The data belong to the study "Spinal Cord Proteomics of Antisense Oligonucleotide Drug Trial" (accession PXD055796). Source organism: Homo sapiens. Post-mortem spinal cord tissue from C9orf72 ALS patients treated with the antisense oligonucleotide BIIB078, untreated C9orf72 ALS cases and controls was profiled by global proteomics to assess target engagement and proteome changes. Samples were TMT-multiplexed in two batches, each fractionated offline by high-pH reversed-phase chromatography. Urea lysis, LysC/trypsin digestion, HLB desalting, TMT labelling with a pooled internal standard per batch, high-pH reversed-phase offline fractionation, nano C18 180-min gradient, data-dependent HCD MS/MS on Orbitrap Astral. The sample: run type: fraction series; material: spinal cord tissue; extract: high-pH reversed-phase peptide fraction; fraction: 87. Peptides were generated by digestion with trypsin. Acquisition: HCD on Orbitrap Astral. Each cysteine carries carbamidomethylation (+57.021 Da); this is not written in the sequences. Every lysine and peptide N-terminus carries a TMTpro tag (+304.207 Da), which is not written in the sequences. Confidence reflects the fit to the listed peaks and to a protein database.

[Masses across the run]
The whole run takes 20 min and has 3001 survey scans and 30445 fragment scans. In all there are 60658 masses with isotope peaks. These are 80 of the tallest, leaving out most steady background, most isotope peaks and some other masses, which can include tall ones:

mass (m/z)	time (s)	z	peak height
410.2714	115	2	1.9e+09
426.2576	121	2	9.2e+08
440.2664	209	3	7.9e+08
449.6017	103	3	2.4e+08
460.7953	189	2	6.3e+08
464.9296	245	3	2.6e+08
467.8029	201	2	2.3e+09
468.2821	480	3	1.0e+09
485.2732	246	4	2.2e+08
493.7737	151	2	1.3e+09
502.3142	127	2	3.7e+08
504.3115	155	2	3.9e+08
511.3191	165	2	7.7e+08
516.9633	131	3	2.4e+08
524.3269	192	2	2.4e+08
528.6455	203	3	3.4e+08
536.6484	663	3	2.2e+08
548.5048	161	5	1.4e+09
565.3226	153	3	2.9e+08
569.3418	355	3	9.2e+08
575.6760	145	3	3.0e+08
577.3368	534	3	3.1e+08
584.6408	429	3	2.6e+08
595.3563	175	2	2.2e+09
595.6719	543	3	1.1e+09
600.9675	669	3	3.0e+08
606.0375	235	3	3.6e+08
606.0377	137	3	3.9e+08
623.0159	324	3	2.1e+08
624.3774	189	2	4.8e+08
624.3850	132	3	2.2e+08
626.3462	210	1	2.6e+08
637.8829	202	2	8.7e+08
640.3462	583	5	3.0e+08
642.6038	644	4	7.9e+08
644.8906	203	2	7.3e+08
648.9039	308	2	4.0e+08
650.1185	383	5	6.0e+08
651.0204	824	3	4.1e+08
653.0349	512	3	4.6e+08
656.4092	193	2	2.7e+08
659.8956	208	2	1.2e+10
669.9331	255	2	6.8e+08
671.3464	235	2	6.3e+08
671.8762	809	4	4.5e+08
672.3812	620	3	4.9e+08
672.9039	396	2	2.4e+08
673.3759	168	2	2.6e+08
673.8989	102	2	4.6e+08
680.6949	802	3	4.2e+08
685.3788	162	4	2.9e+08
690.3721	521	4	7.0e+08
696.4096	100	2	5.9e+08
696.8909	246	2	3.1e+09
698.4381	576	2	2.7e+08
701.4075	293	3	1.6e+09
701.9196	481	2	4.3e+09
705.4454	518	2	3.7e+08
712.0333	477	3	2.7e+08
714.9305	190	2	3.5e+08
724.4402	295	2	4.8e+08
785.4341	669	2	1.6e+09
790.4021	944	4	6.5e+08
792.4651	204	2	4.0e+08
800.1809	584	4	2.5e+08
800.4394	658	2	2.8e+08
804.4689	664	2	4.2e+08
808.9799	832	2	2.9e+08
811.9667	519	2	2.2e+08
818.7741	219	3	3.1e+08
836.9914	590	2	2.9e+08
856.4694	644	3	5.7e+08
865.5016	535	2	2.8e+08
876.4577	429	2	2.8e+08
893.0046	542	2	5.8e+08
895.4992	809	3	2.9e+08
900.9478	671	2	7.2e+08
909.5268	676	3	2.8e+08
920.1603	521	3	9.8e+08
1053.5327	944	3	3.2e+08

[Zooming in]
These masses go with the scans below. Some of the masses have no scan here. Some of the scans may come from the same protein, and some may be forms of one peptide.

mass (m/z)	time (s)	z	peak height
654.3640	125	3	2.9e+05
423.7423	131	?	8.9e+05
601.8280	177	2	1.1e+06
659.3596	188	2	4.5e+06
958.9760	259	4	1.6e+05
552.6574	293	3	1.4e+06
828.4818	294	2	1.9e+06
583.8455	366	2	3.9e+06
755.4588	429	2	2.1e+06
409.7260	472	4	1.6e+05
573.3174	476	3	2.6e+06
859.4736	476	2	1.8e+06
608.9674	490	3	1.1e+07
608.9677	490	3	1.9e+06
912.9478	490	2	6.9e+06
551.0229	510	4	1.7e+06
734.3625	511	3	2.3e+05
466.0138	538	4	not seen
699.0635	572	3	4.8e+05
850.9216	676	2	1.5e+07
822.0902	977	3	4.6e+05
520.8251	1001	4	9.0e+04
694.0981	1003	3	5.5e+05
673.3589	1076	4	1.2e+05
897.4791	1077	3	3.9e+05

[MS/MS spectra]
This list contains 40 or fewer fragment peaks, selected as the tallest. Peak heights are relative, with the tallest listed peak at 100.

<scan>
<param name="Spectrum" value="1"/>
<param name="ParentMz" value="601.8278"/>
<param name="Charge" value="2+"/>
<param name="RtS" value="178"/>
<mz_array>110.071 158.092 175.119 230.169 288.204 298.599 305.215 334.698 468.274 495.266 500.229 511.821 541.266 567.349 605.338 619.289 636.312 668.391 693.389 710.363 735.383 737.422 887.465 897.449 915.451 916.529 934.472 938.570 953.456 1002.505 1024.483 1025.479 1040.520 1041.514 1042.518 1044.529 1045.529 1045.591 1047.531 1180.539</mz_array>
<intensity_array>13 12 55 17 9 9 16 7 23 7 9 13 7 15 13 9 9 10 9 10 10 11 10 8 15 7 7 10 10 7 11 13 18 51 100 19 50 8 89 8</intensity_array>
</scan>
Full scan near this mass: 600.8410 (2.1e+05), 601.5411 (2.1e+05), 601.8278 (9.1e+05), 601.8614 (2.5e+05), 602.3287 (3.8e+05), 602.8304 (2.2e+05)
Leading candidate: YVTSCLR 99%
Source protein: Bromodomain-containing protein 4 (BRD4, O60885)
Assignments: 175.119 (y1), 468.274 (b1), 305.215 (tag ion), 915.451 (b5), 567.349 (b2), 158.092 (y1-17), 737.422 (b4-18), 735.383 (y6), 887.465 (a5), 668.391 (b3), 619.289 (y5-17), 288.204 (y2), 636.312 (y5), 897.449 (b5-18)

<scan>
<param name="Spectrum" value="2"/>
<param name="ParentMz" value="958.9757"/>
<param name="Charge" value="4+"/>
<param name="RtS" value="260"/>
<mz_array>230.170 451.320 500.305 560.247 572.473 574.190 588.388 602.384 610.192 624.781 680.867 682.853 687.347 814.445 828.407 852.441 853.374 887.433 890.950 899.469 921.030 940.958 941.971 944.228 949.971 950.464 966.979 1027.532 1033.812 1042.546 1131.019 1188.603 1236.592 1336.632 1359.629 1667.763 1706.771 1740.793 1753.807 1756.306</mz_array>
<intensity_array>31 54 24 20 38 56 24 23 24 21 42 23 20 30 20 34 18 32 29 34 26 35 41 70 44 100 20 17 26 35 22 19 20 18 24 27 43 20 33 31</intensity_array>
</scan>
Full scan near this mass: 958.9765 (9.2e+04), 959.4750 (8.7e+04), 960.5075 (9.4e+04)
Leading candidate: SHACENDQYGKPGGCSDICLLANSHK selected as M+2 55%; alternatively none of these 45%
Source protein: Prolow-density lipoprotein receptor-related protein 1 (LRP1, Q07954), if the peptide is right
Assignments: 950.464 (b11^2 isotope), 451.320 (y1), 949.971 (b11^2), 940.958 (b11-18^2), 852.441 (y12-18^2), 588.388 (y2), 966.979 (y15^2)

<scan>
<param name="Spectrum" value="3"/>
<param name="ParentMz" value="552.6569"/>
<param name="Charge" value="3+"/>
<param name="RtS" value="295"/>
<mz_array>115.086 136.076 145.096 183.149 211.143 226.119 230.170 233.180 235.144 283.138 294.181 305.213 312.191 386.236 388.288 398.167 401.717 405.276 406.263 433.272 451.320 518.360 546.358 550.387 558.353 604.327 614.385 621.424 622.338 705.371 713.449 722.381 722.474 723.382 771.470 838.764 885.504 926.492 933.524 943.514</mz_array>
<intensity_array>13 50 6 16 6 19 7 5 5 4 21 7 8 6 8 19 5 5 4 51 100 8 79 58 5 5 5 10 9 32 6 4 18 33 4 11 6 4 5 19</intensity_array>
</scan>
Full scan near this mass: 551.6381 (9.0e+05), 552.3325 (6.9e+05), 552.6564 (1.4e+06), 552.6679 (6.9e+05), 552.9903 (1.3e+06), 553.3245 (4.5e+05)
Leading candidate: QLPQGDYVK 99%
Source protein: Disintegrin and metalloproteinase domain-containing protein 22 (ADAM22, Q9P0K1)
Assignments: 451.320 (y1), 546.358 (b2), 550.387 (y2), 433.272 (b1), 136.076 (imm(Y)), 398.167 (internal PQGD), 943.514 (b6), 226.119 (internal PQ), 183.149 (internal LP-28), 518.360 (a2), 305.213 (tag ion), 713.449 (y3), 885.504 (y5), 211.143 (internal LP), 405.276 (a1), 926.492 (b6-17), 283.138 (internal PQG), 771.470 (b4)

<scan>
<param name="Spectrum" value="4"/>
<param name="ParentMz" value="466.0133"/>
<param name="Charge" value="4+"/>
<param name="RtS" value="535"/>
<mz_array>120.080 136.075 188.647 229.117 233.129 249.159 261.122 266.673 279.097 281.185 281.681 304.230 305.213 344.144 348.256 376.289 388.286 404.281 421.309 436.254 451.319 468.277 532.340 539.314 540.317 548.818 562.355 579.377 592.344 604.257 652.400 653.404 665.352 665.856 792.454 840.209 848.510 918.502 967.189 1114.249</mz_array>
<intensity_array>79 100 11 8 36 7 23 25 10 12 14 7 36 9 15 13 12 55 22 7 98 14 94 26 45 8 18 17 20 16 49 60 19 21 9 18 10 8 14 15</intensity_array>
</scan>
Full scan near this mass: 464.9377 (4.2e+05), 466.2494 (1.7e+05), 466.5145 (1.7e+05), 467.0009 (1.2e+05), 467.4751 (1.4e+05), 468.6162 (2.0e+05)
Leading candidate: VQPYLDDFQK 99%
Source protein: Apolipoprotein A-I (APOA1, P02647)
Assignments: 136.075 (imm(Y)), 451.319 (y1), 532.340 (b2), 120.080 (imm(F)), 404.281 (b1), 305.213 (tag ion), 233.129 (internal PY-28), 261.122 (internal PY), 665.856 (y8^2 isotope), 665.352 (y8^2), 562.355 (y2-17), 579.377 (y2), 604.257 (internal PYLDD), 281.681 (y2-17^2), 376.289 (a1), 792.454 (b4), 344.144 (internal LDD), 229.117 (internal LD)

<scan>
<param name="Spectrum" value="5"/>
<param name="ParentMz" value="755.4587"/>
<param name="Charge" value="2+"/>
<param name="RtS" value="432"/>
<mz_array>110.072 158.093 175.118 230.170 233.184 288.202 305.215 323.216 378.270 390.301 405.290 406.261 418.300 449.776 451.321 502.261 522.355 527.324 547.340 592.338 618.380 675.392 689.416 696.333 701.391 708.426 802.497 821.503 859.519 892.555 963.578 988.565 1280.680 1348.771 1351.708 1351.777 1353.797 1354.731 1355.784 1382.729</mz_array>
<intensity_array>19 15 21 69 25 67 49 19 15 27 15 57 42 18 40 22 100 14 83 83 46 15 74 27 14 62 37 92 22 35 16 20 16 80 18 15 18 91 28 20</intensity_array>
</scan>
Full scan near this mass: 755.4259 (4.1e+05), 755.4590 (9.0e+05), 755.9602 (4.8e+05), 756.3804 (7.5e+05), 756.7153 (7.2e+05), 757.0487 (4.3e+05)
Leading candidate: LEAALGEAK 99%
Source protein: Prelamin-A/C (LMNA, P02545)
Assignments: 522.355 (y2), 821.503 (y5), 547.340 (b2), 689.416 (b4), 708.426 (y4), 305.215 (tag ion), 618.380 (b3), 418.300 (b1), 451.321 (y1), 802.497 (b5), 892.555 (y6), 390.301 (a1), 859.519 (b6), 988.565 (b7), 963.578 (y7)

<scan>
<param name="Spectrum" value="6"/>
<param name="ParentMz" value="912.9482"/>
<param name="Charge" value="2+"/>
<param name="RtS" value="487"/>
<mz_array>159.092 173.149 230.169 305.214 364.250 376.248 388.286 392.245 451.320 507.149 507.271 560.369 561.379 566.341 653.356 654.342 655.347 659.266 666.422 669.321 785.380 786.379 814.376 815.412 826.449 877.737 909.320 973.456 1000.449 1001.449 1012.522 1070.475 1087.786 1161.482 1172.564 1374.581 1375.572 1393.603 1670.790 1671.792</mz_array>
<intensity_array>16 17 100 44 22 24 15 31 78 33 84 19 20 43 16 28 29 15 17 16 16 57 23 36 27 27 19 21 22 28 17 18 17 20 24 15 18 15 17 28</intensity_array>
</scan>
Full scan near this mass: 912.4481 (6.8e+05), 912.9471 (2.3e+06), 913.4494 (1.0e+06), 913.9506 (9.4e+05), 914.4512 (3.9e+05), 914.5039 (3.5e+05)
Leading candidate: SDFCWCVDK 99%
Source protein: Nidogen-2 (NID2, Q14112)
Assignments: 507.271 (b2), 451.320 (y1), 786.379 (a4), 305.214 (tag ion), 566.341 (y2), 507.149 (internal CWC), 392.245 (b1), 654.342 (b3), 814.376 (b4), 364.250 (a1), 1000.449 (b5), 1375.572 (b8 isotope), 159.092 (imm(W)), 1374.581 (b8)

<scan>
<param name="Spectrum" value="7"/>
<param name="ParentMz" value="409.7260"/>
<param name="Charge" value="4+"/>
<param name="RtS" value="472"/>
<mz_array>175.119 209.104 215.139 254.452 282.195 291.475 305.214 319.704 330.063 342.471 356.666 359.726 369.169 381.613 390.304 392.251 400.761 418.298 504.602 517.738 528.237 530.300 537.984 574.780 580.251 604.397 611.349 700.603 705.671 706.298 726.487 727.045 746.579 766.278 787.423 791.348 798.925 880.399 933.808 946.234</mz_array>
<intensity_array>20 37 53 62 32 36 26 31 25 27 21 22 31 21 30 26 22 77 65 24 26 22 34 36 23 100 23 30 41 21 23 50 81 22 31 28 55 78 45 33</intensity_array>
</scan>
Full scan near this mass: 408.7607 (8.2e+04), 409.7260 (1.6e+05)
Leading candidate: LALDMEIHAYR 90%
Source protein: Prelamin-A/C (LMNA, P02545)
Assignments: 418.298 (b1), 390.304 (a1), 305.214 (tag ion), 517.738 (y8^2), 175.119 (y1)

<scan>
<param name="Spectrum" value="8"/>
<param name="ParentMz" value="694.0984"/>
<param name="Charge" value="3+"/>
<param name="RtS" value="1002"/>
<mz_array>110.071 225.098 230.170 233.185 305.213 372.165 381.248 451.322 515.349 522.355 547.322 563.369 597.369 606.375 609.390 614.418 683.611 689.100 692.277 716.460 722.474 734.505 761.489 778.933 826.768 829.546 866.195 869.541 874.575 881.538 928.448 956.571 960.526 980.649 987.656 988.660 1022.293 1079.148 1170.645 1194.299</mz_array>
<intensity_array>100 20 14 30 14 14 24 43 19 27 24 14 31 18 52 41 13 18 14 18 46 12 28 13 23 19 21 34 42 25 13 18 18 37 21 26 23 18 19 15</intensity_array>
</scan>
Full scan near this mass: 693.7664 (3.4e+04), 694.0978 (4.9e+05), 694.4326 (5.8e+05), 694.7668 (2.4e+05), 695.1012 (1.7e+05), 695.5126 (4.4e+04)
Leading candidate: PIVFIIHSFLSAK 99%
Source protein: Beta-1-syntrophin (SNTB1, Q13884)
Assignments: 110.071 (imm(H)), 609.390 (y3), 722.474 (y4), 451.322 (y1), 874.575 (b5), 614.418 (b3), 869.541 (y5), 597.369 (b8-18^2), 761.489 (b4), 522.355 (y2), 547.322 (y7^2), 987.656 (b6), 225.098 (internal HS), 515.349 (b2), 606.375 (b8^2), 956.571 (y6), 372.165 (internal HSF), 305.213 (tag ion)

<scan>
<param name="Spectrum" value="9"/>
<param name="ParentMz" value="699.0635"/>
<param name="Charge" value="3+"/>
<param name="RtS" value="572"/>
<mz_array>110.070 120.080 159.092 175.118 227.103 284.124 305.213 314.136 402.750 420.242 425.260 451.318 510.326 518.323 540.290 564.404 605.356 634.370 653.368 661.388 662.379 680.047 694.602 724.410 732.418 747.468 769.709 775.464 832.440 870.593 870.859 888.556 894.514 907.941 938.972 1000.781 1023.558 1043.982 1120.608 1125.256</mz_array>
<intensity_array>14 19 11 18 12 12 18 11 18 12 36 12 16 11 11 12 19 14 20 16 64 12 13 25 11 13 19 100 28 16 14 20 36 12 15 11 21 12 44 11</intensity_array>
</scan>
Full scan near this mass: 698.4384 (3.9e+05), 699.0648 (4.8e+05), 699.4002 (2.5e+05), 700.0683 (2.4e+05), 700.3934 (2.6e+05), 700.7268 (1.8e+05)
Leading candidate: VNSGLISPEGLAIDHIR 99%
Source protein: Nidogen-2 (NID2, Q14112)
Assignments: 775.464 (b5), 662.379 (b4), 1120.608 (y10), 425.260 (y3), 894.514 (y8), 724.410 (y6), 1023.558 (y9), 653.368 (y5), 888.556 (b6), 605.356 (b3), 305.213 (tag ion), 175.118 (y1), 110.070 (imm(H)), 747.468 (a5), 227.103 (internal PE), 284.124 (internal PEG), 314.136 (internal SPE), 540.290 (y4), 518.323 (b2)

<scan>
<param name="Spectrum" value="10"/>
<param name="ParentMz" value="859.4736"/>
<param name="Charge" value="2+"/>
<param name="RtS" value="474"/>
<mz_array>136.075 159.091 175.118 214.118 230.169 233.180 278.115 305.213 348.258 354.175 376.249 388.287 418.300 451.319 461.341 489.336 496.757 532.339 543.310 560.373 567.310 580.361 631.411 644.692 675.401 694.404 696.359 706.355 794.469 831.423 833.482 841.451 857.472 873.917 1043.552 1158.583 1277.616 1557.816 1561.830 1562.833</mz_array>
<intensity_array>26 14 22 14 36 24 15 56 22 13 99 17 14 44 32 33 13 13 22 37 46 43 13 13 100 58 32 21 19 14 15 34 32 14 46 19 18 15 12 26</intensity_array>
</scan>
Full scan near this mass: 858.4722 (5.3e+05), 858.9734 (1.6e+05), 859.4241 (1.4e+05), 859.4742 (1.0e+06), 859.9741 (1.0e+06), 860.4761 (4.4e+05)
Leading candidate: AIADWYNEK 99%
Source protein: RNA-binding protein RO60 (RO60, P10155)
Assignments: 675.401 (b4), 376.249 (b1), 694.404 (y3), 305.213 (tag ion), 1043.552 (y5), 451.319 (y1), 580.361 (y2), 560.373 (b3), 489.336 (b2), 461.341 (a2), 857.472 (y4), 136.075 (imm(Y)), 348.258 (a1), 1158.583 (y6), 278.115 (internal YN), 159.091 (imm(W))

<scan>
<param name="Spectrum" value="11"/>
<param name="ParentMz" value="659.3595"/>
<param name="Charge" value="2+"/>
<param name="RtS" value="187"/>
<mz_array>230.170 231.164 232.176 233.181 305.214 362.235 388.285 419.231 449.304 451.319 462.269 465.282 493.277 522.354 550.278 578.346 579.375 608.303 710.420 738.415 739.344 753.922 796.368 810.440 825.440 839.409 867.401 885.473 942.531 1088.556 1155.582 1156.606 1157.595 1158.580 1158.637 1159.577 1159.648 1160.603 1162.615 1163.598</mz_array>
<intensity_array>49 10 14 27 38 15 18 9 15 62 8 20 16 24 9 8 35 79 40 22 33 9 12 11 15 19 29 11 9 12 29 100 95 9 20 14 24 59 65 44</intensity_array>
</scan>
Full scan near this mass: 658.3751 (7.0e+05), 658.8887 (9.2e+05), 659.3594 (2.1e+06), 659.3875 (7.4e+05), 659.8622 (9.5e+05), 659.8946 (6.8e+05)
Leading candidate: GMDMGAK 99%
Source protein: Prolow-density lipoprotein receptor-related protein 1 (LRP1, Q07954)
Assignments: 608.303 (b3), 451.319 (y1), 710.420 (y4), 305.214 (tag ion), 579.375 (y3), 739.344 (b4), 867.401 (b6), 522.354 (y2), 465.282 (a2), 839.409 (a6), 493.277 (b2), 825.440 (y5), 362.235 (b1), 796.368 (b5)

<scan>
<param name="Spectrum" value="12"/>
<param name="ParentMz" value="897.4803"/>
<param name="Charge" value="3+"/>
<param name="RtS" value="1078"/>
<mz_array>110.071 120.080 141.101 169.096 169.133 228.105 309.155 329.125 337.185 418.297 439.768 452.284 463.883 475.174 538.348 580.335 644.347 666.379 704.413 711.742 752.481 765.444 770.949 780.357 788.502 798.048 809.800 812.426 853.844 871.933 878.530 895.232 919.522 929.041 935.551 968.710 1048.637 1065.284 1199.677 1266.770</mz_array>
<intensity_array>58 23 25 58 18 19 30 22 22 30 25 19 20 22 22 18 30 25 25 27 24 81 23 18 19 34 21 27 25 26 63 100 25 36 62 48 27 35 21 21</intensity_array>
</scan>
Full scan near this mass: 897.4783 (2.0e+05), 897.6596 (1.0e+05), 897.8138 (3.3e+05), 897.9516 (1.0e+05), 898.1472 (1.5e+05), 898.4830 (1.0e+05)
Leading candidate: FVDVLGLEEESLGSVPAPACALL 90%
Source protein: Ubiquitin carboxyl-terminal hydrolase isozyme L1 (UCHL1, P09936)
Assignments: 765.444 (b4), 878.530 (b5), 935.551 (b6), 644.347 (y6), 812.426 (y8), 1048.637 (b7), 666.379 (b3), 120.080 (imm(F)), 337.185 (internal PAPA), 329.125 (internal PAC), 452.284 (b1)

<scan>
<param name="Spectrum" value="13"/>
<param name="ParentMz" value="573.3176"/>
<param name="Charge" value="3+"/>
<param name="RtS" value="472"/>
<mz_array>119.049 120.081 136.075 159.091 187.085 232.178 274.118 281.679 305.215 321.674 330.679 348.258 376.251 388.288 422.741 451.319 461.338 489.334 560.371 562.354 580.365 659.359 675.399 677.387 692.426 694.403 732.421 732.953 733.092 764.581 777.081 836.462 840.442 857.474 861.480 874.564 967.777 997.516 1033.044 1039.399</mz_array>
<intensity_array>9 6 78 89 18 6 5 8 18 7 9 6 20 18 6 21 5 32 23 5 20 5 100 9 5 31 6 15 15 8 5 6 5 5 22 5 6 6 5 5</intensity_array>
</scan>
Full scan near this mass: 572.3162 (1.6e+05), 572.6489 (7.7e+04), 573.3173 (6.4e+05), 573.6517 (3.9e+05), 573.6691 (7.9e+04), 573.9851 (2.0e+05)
Same neutral mass as scan 10, in a different charge state and at about the same time. The peaks in common include scan 10's b1, b2, b3, b4, y1, y2, y3 and y4.
Leading candidate: AIADWYNEK 99%
Source protein: RNA-binding protein RO60 (RO60, P10155)
Assignments: 675.399 (b4), 159.091 (imm(W)), 136.075 (imm(Y)), 489.334 (b2), 694.403 (y3), 560.371 (b3), 861.480 (b5), 451.319 (y1), 580.365 (y2), 376.251 (b1), 305.215 (tag ion), 677.387 (y3-17), 281.679 (y2-18^2), 348.258 (a1), 840.442 (y4-17), 461.338 (a2), 562.354 (y2-18), 857.474 (y4)

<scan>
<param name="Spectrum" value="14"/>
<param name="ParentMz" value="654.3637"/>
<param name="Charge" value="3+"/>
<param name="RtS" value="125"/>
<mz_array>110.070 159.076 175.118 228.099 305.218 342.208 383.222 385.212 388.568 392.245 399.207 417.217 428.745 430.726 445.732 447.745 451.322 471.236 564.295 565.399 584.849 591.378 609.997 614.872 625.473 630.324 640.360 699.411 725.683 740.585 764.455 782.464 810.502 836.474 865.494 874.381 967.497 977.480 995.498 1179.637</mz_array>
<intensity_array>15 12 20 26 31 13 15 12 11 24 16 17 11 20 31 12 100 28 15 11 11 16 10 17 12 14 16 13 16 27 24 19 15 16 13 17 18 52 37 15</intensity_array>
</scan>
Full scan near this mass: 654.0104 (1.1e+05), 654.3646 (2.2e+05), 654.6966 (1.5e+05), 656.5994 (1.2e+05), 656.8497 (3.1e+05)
Leading candidate: SPSSSTGSIASSR(cit)K 40%; alternatively none of these 60%
Source protein: Disintegrin and metalloproteinase domain-containing protein 22 (ADAM22, Q9P0K1), if the peptide is right
Assignments: 451.322 (y1), 977.480 (b8-18), 995.498 (b8), 392.245 (b1), 764.455 (y4-18), 782.464 (y4), 967.497 (a8), 591.378 (y2-17), 836.474 (y5-17), 1179.637 (b10), 383.222 (y4-17^2)

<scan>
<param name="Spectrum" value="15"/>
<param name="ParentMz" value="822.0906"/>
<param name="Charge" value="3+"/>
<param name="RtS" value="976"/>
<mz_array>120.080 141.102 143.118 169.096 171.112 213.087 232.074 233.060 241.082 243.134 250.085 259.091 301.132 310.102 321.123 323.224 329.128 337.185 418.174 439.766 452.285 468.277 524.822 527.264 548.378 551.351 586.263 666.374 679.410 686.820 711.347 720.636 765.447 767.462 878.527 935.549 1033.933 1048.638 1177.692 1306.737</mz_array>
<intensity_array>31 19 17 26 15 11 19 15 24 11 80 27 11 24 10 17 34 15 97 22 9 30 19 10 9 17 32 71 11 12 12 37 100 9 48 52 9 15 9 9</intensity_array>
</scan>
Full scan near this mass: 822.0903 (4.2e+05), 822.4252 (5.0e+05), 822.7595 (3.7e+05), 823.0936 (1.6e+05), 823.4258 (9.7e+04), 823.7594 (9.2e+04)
Relative to scan 12, this peptide measures about 226.17 Da lighter. Shared peaks include scan 12's b1, b3, b4, b5, b6 and b7. Shifted by that mass: scan 12's y6 to 418.174 (y4 here), y8 to 586.263 (y6 here).
Leading candidate: FVDVLGLEEESLGSVPAPACA 99%
Source protein: Ubiquitin carboxyl-terminal hydrolase isozyme L1 (UCHL1, P09936)
Assignments: 765.447 (b4), 418.174 (y4), 250.085 (y2), 666.374 (b3), 935.549 (b6), 878.527 (b5), 329.128 (internal PAC), 586.263 (y6), 120.080 (imm(F)), 259.091 (internal EE), 169.096 (internal PA), 241.082 (internal EE-18), 141.102 (internal PA-28), 232.074 (y2-18), 143.118 (internal LG-28), 551.351 (b2), 337.185 (internal PAPA), 1048.638 (b7), 171.112 (internal LG), 243.134 (internal LE), 321.123 (y3), 452.285 (b1), 1177.692 (b8), 1306.737 (b9)

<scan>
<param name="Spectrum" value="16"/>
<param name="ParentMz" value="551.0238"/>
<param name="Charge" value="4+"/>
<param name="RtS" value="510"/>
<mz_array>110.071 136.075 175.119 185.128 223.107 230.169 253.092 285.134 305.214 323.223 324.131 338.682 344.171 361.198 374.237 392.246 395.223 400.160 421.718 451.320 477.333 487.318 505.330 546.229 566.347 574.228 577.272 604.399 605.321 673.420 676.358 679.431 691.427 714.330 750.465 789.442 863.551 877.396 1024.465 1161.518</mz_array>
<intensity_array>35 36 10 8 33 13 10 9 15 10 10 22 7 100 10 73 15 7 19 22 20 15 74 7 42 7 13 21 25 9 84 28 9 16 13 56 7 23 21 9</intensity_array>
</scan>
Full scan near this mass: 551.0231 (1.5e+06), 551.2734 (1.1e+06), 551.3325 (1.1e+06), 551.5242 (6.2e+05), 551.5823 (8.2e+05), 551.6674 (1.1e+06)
Leading candidate: SIVSYADHFYHTDWR 99%
Source protein: Nidogen-2 (NID2, Q14112)
Assignments: 361.198 (y2), 505.330 (b2), 392.246 (b1), 136.075 (imm(Y)), 110.071 (imm(H)), 877.396 (y6), 1024.465 (y7), 604.399 (b3), 477.333 (a2), 714.330 (y5), 305.214 (tag ion), 487.318 (b2-18), 577.272 (y4), 175.119 (y1), 253.092 (internal DH), 324.131 (internal ADH), 1161.518 (y8), 673.420 (b4-18), 691.427 (b4), 285.134 (internal HF), 344.171 (y2-17), 400.160 (internal DHF)

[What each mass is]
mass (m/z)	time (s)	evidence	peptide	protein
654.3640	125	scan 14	SPSSSTGSIASSR(cit)K (only a guess)	ADAM22, if the peptide is right
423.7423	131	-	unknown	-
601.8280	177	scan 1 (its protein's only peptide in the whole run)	YVTSCLR	BRD4 (rests on one peptide)
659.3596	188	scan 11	GMDMGAK	LRP1
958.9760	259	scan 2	SHACENDQYGKPGGCSDICLLANSHK selected as M+2 (uncertain)	LRP1, if the peptide is right
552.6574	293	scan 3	QLPQGDYVK	ADAM22
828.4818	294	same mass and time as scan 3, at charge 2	QLPQGDYVK	ADAM22
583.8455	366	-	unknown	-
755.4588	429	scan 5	LEAALGEAK	LMNA
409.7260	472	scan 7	LALDMEIHAYR	LMNA
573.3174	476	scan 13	AIADWYNEK	RO60
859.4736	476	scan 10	AIADWYNEK	RO60
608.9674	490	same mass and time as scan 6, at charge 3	SDFCWCVDK	NID2
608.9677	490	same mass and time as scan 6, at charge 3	SDFCWCVDK	NID2
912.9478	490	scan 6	SDFCWCVDK	NID2
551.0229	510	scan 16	SIVSYADHFYHTDWR	NID2
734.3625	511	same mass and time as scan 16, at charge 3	SIVSYADHFYHTDWR	NID2
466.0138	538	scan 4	VQPYLDDFQK	APOA1
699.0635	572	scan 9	VNSGLISPEGLAIDHIR	NID2
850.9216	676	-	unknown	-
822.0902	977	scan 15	FVDVLGLEEESLGSVPAPACA	UCHL1
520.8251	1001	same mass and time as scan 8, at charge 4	PIVFIIHSFLSAK	SNTB1
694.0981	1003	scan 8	PIVFIIHSFLSAK	SNTB1
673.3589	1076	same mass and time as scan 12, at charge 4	FVDVLGLEEESLGSVPAPACALL	UCHL1
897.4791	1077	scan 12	FVDVLGLEEESLGSVPAPACALL	UCHL1

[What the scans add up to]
- Scans 5 and 7: 2 peptides of Prelamin-A/C (LMNA, P02545). These scans cover residues 172-180 and 367-377 of its 664 residues.
- Scans 6, 9 and 16: 3 peptides of Nidogen-2 (NID2, Q14112). These scans cover residues 1058-1066, 1181-1197 and 1320-1334 of its 1375 residues.
- Scans 12 and 15: 2 peptides of Ubiquitin carboxyl-terminal hydrolase isozyme L1 (UCHL1, P09936). These scans cover residues 28-50 of its 223 residues.